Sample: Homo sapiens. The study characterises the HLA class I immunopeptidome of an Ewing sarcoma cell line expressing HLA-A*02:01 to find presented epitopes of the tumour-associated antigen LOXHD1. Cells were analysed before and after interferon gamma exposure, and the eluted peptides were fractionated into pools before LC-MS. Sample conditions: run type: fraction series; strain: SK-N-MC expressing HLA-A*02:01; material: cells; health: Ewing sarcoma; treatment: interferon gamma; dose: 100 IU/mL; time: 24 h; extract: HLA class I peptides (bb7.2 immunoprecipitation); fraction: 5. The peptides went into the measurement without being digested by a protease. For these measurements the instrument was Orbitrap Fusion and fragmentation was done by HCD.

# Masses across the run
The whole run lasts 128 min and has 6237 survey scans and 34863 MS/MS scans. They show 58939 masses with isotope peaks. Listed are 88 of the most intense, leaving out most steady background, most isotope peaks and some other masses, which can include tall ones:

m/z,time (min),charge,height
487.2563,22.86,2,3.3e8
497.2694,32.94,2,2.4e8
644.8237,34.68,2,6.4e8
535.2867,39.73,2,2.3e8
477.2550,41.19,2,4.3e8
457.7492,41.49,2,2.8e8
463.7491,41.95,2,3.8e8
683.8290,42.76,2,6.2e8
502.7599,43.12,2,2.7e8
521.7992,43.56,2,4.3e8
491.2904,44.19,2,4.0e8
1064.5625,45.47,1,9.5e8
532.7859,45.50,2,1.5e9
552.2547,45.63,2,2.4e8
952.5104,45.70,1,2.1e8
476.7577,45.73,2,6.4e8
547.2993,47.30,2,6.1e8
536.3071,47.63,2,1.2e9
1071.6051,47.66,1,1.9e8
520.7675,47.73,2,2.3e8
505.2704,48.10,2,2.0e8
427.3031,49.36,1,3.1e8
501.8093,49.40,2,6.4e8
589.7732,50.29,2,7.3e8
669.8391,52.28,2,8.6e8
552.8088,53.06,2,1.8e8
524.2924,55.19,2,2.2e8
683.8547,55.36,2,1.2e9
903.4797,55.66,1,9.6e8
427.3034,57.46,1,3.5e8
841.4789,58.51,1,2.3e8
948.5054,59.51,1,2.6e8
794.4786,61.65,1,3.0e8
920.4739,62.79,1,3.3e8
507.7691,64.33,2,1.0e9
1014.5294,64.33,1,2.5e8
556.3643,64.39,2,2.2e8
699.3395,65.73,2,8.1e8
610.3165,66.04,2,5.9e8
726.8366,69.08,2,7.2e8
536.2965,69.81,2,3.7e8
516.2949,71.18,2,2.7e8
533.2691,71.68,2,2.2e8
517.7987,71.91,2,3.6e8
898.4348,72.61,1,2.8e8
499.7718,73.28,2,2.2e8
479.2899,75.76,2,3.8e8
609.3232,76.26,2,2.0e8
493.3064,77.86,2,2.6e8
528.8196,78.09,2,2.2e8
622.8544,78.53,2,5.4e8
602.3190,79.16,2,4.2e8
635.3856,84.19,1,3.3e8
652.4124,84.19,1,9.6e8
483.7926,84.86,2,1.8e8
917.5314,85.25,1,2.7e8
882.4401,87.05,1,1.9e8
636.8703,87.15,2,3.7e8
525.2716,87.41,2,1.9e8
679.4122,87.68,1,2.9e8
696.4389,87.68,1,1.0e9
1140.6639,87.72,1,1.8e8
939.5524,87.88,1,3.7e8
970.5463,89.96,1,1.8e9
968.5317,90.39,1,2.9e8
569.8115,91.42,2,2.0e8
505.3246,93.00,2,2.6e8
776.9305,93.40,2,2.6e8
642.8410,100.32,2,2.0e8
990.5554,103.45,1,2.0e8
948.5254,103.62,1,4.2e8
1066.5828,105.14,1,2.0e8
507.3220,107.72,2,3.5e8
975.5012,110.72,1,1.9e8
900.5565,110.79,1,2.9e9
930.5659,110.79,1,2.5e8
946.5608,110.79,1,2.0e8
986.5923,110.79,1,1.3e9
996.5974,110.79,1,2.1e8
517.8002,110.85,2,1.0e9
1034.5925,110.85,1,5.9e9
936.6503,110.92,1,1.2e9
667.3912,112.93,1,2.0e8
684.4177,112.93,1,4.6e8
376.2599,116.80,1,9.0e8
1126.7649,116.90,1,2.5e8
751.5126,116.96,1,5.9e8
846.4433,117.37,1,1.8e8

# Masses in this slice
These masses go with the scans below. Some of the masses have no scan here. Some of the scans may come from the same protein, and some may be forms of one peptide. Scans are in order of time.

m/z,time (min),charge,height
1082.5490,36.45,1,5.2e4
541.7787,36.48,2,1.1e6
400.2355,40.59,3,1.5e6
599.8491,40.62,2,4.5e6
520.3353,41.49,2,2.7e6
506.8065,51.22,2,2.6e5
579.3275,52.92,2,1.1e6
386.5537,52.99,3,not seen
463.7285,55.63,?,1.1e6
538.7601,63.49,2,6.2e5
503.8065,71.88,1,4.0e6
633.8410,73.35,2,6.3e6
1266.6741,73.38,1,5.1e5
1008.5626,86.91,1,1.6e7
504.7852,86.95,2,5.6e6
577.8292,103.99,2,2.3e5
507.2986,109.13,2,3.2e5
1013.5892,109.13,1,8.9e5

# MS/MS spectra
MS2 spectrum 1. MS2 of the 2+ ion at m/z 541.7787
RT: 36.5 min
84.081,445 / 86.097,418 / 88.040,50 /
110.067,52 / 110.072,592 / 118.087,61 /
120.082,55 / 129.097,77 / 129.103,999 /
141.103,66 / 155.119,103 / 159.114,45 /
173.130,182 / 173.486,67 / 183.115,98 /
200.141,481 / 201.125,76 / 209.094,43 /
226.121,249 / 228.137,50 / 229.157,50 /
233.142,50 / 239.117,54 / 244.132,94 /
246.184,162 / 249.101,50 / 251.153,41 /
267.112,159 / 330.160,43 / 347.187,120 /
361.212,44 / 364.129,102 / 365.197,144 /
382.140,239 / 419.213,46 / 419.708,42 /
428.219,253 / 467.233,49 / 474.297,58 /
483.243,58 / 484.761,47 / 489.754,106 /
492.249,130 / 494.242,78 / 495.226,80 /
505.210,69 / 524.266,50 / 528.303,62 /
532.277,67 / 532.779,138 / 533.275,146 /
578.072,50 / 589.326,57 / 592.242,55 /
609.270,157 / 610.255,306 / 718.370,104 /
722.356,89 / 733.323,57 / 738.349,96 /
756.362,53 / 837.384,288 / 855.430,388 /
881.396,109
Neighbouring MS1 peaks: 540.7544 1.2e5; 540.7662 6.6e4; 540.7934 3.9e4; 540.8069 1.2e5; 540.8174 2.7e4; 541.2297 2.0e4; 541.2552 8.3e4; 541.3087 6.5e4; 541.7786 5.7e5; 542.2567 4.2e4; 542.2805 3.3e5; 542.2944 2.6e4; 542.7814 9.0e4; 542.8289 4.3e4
Match: NIHEDLDKV 99%
Source protein: Nuclear receptor coactivator 7 (NCOA7, Q8NI08)
Ions assigned: 110.072 = immonium H, 200.141 = a2, 84.081 = immonium K-NH3, 86.097 = immonium L/I, 855.430 = y7, 837.384 = b7, 428.219 = y7++, 382.140 = internal HED, 246.184 = y2, 267.112 = internal HE, 609.270 = b5, 533.275 = parent-NH3++, 365.197 = b3, 532.779 = parent-H2O++, 347.187 = b3-H2O, 718.370 = y6, 364.129 = internal HED-H2O, 244.132 = internal DK, 722.356 = b6, 495.226 = internal IHED, 494.242 = b4, 118.087 = y1, 474.297 = y4, 483.243 = b8++, 589.326 = y5, 592.242 = b5-NH3, 239.117 = internal HE-CO, 228.137 = b2, 88.040 = immonium D, 229.157 = y2-NH3, 249.101 = internal HE-H2O, 484.761 = y8++, 419.213 = y7-H2O++, 361.212 = y3, 419.708 = y7-NH3++, 251.153 = internal IH

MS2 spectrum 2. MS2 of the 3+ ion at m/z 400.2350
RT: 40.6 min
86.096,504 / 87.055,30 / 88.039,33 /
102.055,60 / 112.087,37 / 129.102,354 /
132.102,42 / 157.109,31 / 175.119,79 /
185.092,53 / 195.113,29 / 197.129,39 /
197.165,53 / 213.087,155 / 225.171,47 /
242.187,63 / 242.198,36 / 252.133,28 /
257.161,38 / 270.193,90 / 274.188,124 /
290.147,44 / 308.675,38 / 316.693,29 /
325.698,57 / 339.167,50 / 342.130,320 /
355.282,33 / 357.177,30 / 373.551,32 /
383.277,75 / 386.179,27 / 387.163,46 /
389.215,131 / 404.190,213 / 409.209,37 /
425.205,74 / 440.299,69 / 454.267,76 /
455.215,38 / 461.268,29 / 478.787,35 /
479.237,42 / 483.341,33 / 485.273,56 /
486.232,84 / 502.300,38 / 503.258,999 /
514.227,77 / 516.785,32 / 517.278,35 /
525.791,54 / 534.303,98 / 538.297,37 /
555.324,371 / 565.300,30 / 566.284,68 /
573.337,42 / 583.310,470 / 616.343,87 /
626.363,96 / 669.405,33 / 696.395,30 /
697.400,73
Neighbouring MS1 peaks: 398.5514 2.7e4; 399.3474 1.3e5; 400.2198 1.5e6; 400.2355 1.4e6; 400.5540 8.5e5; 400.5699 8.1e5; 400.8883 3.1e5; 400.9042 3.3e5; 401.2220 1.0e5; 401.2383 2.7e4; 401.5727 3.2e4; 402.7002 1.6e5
Match: RLIGDAAKNQL 99%
Source protein: Endoplasmic reticulum chaperone BiP (HSPA5, P11021)
Ions assigned: 86.096 = immonium L/I, 555.324 = b5, 534.303 = b10++, 626.363 = b6, 270.193 = b2, 383.277 = b3, 697.400 = b7, 440.299 = b4, 485.273 = y4-NH3, 525.791 = b10-NH3++, 132.102 = y1, 573.337 = y5, 502.300 = y4, 538.297 = b5-NH3, 112.087 = immonium R-NH3, 242.198 = a2, 669.405 = a7, 88.039 = immonium D, 355.282 = a3, 87.055 = immonium N, 357.177 = y3-NH3, 461.268 = b9-H2O++
Further peaks fit a co-eluting peptide: KIPDEINDRV, 3+, precursor 400.22. Ions: 242.187 = b2, 274.188 = y2, 389.215 = y3, 454.267 = b4, 503.258 = y4, 583.310 = b5, 616.343 = y5, 696.395 = b6

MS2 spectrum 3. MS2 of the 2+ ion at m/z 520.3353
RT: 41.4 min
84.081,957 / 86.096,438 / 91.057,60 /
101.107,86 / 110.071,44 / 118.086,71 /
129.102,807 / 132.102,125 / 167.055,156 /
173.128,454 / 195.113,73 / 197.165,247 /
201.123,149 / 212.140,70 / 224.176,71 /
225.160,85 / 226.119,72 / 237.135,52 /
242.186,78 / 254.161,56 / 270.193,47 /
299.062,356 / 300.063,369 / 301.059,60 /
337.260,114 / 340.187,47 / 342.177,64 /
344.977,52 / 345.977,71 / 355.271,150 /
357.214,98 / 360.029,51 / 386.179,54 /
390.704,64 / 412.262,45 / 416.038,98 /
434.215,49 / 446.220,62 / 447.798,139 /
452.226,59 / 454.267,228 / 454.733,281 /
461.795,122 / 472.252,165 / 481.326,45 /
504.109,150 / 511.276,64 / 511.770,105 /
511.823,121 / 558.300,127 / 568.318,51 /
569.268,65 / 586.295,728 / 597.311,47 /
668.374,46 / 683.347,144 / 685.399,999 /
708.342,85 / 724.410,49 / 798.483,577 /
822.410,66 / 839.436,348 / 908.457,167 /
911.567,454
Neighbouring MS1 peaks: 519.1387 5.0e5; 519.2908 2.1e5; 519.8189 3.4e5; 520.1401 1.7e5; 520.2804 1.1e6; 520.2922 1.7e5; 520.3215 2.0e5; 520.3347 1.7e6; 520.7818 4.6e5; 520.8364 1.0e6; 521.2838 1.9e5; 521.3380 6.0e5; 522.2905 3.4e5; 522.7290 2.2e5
Match: KLIPRNTVV 98%
Source protein: Endoplasmic reticulum chaperone BiP (HSPA5, P11021)
Ions assigned: 685.399 = y6, 84.081 = immonium K-NH3, 798.483 = y7, 911.567 = y8, 86.096 = immonium L/I, 355.271 = b3, 461.795 = b8++, 511.823 = parent-NH3++, 337.260 = b3-H2O, 101.107 = a1, 225.160 = b2-NH3, 242.186 = b2, 224.176 = b2-H2O, 118.086 = y1, 568.318 = internal PRNTV, 668.374 = y6-NH3, 412.262 = b7++

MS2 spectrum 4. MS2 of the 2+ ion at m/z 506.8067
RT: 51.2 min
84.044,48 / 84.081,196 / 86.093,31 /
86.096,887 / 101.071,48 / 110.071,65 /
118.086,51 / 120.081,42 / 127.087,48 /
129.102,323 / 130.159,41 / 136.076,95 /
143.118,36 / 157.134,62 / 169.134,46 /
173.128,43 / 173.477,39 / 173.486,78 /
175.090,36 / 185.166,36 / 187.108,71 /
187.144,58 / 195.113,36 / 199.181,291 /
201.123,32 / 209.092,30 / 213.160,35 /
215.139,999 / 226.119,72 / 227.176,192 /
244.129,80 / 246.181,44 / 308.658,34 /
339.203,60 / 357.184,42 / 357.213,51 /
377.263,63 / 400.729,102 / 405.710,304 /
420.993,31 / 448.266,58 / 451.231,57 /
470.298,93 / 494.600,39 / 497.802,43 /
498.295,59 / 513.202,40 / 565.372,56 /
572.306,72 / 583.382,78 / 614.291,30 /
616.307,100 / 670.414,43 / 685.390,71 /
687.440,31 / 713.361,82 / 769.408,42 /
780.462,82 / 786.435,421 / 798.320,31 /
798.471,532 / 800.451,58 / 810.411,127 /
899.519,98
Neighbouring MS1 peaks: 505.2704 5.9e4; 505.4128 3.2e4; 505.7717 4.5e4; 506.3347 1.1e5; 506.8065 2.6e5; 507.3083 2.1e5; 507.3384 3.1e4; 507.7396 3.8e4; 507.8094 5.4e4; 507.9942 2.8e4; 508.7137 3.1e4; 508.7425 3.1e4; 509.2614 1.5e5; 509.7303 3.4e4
Match: ILDKISQPV 99%
Source protein: Guanylate-binding protein 4 (GBP4, Q96PP9)
Ions assigned: 215.139 = y2, 86.096 = immonium L/I, 798.471 = b7, 786.435 = y7, 199.181 = a2, 84.081 = immonium K-NH3, 227.176 = b2, 899.519 = y8, 470.298 = b4, 780.462 = b7-H2O, 244.129 = internal DK, 583.382 = b5, 226.119 = internal QP, 498.295 = parent-NH3++, 448.266 = b8++, 565.372 = b5-H2O, 357.213 = internal LDK, 118.086 = y1, 101.071 = immonium Q, 84.044 = immonium Q-NH3, 497.802 = parent-H2O++, 670.414 = b6, 173.128 = internal IS-CO, 769.408 = y7-NH3, 201.123 = internal IS

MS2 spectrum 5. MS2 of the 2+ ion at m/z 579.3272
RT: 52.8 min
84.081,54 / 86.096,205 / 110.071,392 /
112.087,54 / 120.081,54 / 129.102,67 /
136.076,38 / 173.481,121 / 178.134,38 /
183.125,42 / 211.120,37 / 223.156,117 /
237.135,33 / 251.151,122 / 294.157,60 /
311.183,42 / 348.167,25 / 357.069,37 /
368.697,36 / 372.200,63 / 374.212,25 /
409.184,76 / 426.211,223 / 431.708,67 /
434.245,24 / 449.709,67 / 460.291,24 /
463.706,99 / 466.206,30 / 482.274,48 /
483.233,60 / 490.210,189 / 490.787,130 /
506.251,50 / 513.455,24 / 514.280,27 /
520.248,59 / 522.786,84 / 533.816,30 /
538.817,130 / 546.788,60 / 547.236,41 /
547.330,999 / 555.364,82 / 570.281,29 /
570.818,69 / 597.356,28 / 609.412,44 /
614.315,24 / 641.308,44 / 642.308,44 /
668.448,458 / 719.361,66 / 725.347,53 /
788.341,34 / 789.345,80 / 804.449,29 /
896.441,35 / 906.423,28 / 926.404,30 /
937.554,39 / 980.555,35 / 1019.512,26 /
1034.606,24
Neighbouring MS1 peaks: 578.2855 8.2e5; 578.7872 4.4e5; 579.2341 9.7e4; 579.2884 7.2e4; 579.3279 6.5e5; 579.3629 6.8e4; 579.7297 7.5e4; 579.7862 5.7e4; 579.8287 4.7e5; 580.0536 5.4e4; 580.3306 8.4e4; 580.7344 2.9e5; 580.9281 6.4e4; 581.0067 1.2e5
Match: RAM[+15.9949]DGPRLLL 60%; else anything else 40%
Source protein: Tumor necrosis factor receptor superfamily member 16 (NGFR, P08138), if the peptide is right
Ions assigned: 547.330 = parent-CH4SO++, 668.448 = y6, 426.211 = b4-CH4SO, 86.096 = immonium L/I, 490.210 = b4, 570.818 = parent-NH3++, 483.233 = b5-CH4SO, 112.087 = immonium R-NH3, 311.183 = b3-CH4SO, 547.236 = b5, 211.120 = b2-NH3, 896.441 = b8-NH3

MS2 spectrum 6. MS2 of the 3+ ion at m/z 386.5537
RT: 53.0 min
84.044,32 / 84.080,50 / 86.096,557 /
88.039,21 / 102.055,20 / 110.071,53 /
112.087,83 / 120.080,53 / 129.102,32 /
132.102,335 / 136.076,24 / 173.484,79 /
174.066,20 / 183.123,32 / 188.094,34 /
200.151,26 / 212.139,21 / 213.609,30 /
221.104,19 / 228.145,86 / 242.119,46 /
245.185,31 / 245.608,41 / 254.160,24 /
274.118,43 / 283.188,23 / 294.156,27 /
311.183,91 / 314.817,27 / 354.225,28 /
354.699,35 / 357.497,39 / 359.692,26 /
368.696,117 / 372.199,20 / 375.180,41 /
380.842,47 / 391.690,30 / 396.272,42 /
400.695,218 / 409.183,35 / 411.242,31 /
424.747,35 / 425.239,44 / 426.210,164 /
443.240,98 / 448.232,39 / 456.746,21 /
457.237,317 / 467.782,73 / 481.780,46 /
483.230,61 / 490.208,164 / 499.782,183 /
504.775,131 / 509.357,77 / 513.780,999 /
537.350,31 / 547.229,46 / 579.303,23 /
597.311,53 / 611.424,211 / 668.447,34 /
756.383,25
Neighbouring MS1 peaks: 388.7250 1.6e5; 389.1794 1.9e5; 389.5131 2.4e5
Match: RAM[+15.9949]DGPRLLL 99%
Source protein: Tumor necrosis factor receptor superfamily member 16 (NGFR, P08138)
Ions assigned: 513.780 = b9++, 86.096 = immonium L/I, 132.102 = y1, 457.237 = b8++, 400.695 = b7++, 611.424 = y5, 426.210 = b4-CH4SO, 490.208 = b4, 504.775 = b9-H2O++, 311.183 = b3-CH4SO, 228.145 = b2, 112.087 = immonium R-NH3, 483.230 = b5-CH4SO, 547.229 = b5, 274.118 = b5++, 375.180 = b3, 245.608 = b4++, 448.232 = b8-H2O++, 188.094 = b3++, 668.447 = y6, 245.185 = y2, 391.690 = b7-H2O++, 200.151 = a2, 254.160 = internal PR, 88.039 = immonium D

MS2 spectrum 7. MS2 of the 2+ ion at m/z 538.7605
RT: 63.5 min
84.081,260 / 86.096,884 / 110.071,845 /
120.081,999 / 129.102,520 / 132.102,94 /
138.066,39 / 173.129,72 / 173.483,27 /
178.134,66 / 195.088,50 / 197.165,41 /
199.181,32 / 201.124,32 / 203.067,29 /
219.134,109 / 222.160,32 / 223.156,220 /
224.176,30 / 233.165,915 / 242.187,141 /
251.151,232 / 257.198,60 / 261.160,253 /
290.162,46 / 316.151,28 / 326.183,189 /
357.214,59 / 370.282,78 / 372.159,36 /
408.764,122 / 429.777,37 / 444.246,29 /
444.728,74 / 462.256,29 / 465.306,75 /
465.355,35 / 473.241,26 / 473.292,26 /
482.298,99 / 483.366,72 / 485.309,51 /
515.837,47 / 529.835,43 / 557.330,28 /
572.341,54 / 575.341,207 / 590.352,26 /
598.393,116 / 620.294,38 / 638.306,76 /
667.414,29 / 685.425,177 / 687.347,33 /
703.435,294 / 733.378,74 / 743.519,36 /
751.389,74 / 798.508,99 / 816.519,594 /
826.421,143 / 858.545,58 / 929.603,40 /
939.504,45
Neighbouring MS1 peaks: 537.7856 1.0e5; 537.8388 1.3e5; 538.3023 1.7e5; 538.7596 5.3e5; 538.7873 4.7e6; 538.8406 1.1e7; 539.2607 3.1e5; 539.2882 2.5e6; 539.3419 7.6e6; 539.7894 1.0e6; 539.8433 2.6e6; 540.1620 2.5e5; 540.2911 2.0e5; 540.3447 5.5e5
Match: no confident match
Some peaks fit a peptide that may have been co-isolated: FILKKLDSI, 2+, precursor 538.84. Ions: 132.102 = y1, 219.134 = y2, 261.160 = b2, 575.341 = y5, 703.435 = y6, 743.519 = b6, 816.519 = y7, 858.545 = b7, 929.603 = y8

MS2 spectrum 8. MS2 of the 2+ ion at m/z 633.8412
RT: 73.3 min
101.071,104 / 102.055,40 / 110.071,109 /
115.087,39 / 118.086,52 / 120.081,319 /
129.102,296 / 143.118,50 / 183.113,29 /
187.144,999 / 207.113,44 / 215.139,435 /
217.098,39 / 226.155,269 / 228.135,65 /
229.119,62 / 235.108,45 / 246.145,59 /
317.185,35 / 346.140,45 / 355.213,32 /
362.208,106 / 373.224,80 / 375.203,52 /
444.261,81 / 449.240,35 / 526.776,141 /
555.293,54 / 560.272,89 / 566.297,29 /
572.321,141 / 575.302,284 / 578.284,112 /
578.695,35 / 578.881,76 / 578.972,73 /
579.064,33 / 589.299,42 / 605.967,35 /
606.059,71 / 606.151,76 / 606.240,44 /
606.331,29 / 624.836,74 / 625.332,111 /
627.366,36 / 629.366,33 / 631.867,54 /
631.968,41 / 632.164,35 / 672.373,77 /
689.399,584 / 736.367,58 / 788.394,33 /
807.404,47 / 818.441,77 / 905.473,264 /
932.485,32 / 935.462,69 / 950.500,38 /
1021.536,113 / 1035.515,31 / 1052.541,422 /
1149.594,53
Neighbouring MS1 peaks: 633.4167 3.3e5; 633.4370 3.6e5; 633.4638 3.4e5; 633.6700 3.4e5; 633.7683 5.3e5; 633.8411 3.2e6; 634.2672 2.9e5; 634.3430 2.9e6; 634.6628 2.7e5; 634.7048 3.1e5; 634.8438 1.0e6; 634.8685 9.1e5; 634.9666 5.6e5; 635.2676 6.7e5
Match: TLFSEPKFAQV 99%
Source protein: Uncharacterized protein C1orf198 (C1orf198, Q9H425)
Ions assigned: 187.144 = a2, 689.399 = y6, 215.139 = b2, 1052.541 = y9, 120.081 = immonium F, 575.302 = b10++, 226.155 = internal PK, 905.473 = y8, 572.321 = internal PKFAQ, 526.776 = y9++, 1021.536 = b9, 578.284 = b5, 625.332 = parent-NH3++, 362.208 = b3, 101.071 = immonium Q, 560.272 = b5-H2O, 444.261 = internal PKFA, 373.224 = internal PKF, 818.441 = y7, 672.373 = y6-NH3, 624.836 = parent-H2O++, 228.135 = y2-H2O, 229.119 = y2-NH3, 246.145 = y2, 1149.594 = b10, 118.086 = y1, 235.108 = internal FS, 207.113 = internal FS-CO, 102.055 = immonium E, 217.098 = internal FS-H2O, 950.500 = b8, 449.240 = b4, 317.185 = y3, 932.485 = b8-H2O, 1035.515 = y9-NH3, 566.297 = b10-H2O++

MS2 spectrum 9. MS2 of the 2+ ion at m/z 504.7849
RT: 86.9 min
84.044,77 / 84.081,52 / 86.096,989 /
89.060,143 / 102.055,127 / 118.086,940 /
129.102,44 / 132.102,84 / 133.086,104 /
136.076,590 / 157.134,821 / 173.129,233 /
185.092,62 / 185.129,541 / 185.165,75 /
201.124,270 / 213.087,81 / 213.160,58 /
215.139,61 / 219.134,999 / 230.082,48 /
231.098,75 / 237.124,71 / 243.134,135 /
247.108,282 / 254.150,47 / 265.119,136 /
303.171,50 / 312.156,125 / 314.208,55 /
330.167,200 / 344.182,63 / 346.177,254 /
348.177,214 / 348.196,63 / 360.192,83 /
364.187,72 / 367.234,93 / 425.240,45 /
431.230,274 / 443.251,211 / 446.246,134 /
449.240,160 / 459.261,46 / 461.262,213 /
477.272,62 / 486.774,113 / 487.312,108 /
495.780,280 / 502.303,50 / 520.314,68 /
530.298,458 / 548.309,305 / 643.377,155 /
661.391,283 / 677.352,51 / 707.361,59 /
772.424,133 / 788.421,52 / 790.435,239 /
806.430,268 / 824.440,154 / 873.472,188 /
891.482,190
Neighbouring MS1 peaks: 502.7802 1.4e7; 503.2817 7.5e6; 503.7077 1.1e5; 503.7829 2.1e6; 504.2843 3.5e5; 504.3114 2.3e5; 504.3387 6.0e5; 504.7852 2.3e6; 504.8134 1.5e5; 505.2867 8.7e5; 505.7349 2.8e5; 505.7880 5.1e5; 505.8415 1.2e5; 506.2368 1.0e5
Match: ALYTVIETV 99%
Source protein: Receptor expression-enhancing protein 3 (REEP3, Q6NUK4)
Ions assigned: 219.134 = y2, 86.096 = immonium L/I, 118.086 = y1, 157.134 = a2, 136.076 = immonium Y, 185.129 = b2, 530.298 = b5-H2O, 548.309 = b5, 661.391 = b6, 247.108 = internal YT-H2O, 495.780 = parent-H2O++, 431.230 = b4-H2O, 201.124 = y2-H2O, 806.430 = y7-H2O, 346.177 = internal YTV-H2O, 790.435 = b7, 348.177 = y3, 461.262 = y4, 443.251 = y4-H2O, 330.167 = y3-H2O, 891.482 = b8, 873.472 = b8-H2O, 449.240 = b4, 643.377 = b6-H2O, 824.440 = y7, 265.119 = internal YT, 243.134 = internal IE, 772.424 = b7-H2O, 102.055 = immonium E, 213.087 = internal ET-H2O, 84.044 = immonium E-H2O, 185.165 = internal VI-CO, 231.098 = internal ET, 364.187 = internal YTV, 237.124 = internal YT-CO, 520.314 = a5, 348.196 = b3, 344.182 = internal IET, 477.272 = internal LYTV, 215.139 = internal IE-CO, 213.160 = internal VI, 314.208 = internal TVI

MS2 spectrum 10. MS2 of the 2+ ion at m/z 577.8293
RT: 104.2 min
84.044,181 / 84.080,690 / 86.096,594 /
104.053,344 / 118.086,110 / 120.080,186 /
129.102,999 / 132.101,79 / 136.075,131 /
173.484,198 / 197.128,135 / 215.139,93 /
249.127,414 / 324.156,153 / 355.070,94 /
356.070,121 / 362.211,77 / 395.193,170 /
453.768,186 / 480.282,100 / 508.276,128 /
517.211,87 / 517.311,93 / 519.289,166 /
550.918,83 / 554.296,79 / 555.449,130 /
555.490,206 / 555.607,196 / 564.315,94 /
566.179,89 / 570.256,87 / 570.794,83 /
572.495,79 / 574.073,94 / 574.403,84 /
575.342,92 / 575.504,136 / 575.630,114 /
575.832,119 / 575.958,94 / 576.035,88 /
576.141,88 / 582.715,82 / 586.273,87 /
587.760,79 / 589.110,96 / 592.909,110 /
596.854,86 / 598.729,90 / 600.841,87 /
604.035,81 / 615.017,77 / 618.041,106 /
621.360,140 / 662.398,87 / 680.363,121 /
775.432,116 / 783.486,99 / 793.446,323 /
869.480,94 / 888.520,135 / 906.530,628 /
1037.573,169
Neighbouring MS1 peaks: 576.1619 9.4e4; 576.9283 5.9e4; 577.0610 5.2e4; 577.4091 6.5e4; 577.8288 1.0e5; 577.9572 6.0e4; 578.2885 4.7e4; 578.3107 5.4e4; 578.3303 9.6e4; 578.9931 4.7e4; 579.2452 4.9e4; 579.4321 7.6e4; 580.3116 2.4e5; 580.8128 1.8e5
Match: LTAPPEALLMV 99%
Source protein: Nucleolar complex protein 4 homolog (NOC4L, Q9BVI4)
Ions assigned: 906.530 = b9, 86.096 = immonium L/I, 249.127 = y2, 104.053 = immonium M, 793.446 = b8, 84.044 = immonium E-H2O, 395.193 = internal APPE, 1037.573 = b10, 324.156 = internal PPE, 621.360 = internal PPEALL, 888.520 = b9-H2O, 197.128 = b2-H2O, 508.276 = internal PPEAL, 680.363 = b7, 775.432 = b8-H2O, 118.086 = y1, 480.282 = b5, 869.480 = y8, 215.139 = b2, 362.211 = y3

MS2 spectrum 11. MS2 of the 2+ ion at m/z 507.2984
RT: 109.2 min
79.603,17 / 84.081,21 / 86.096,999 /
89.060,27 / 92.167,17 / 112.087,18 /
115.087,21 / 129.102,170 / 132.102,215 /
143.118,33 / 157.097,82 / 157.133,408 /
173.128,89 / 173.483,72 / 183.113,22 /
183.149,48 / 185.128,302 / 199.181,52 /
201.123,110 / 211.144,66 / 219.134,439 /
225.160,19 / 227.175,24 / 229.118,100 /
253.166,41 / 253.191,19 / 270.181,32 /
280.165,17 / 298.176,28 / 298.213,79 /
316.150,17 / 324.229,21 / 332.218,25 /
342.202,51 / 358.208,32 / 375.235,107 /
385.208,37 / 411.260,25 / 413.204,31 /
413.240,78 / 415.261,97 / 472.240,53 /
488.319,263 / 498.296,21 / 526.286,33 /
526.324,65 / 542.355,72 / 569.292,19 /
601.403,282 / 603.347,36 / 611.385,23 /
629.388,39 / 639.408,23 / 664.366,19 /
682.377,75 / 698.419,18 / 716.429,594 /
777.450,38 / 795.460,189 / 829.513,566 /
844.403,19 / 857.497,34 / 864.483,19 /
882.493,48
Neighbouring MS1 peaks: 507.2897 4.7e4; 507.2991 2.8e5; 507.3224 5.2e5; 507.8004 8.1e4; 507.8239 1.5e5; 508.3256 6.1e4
Match: GVLDSPLISL 99%
Source protein: Inositol 1,4,5-trisphosphate-gated calcium channel ITPR3 (ITPR3, Q14573)
Ions assigned: 86.096 = immonium L/I, 219.134 = y2, 132.102 = y1, 795.460 = b8, 129.102 = a2, 201.123 = y2-H2O, 229.118 = internal LD, 157.097 = b2, 682.377 = b7, 542.355 = y5, 211.144 = internal PL, 472.240 = b5, 199.181 = internal LI-CO, 882.493 = b9, 183.149 = internal PL-CO, 629.388 = y6, 777.450 = b8-H2O, 385.208 = b4, 857.497 = y8, 270.181 = b3, 413.204 = internal LDSP, 298.176 = internal SPL, 411.260 = internal SPLI, 332.218 = y3, 227.175 = internal LI, 324.229 = internal PLI, 498.296 = parent-H2O++, 664.366 = b7-H2O, 569.292 = b6, 864.483 = b9-H2O, 280.165 = internal SPL-H2O, 316.150 = internal LDS
Further peaks fit a co-eluting peptide: ALLDIIRSL, 2+, precursor 507.32. Ions: 185.128 = b2, 298.213 = b3, 375.235 = y3, 413.240 = b4, 488.319 = y4, 526.324 = b5, 601.403 = y5, 639.408 = b6, 716.429 = y6, 829.513 = y7

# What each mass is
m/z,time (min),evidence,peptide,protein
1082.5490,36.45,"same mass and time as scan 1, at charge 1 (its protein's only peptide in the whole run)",NIHEDLDKV,NCOA7 (rests on one peptide)
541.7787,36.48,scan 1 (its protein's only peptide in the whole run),NIHEDLDKV,NCOA7 (rests on one peptide)
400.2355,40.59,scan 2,RLIGDAAKNQL,HSPA5
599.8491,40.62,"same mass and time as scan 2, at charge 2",RLIGDAAKNQL,HSPA5
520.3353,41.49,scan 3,KLIPRNTVV,HSPA5
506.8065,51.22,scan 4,ILDKISQPV,GBP4
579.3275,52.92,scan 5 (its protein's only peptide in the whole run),RAM[+15.9949]DGPRLLL (uncertain),"NGFR, if the peptide is right (rests on one peptide)"
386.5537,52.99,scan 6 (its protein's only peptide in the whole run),RAM[+15.9949]DGPRLLL,NGFR (rests on one peptide)
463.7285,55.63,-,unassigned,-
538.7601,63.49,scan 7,unassigned,-
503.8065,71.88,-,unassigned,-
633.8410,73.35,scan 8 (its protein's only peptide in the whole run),TLFSEPKFAQV,C1orf198 (rests on one peptide)
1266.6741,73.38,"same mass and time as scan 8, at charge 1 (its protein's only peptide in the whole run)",TLFSEPKFAQV,C1orf198 (rests on one peptide)
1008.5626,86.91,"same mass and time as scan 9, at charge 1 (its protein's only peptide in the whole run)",ALYTVIETV,REEP3 (rests on one peptide)
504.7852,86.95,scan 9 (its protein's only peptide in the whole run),ALYTVIETV,REEP3 (rests on one peptide)
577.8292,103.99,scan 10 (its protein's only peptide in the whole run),LTAPPEALLMV,NOC4L (rests on one peptide)
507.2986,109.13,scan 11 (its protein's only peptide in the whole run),GVLDSPLISL,ITPR3 (rests on one peptide)
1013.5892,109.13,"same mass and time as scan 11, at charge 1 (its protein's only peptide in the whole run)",GVLDSPLISL,ITPR3 (rests on one peptide)

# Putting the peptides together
- Scans 2 and 3: 2 peptides of Endoplasmic reticulum chaperone BiP (HSPA5, P11021). These scans cover residues 74-84 and 435-443 of its 654 residues.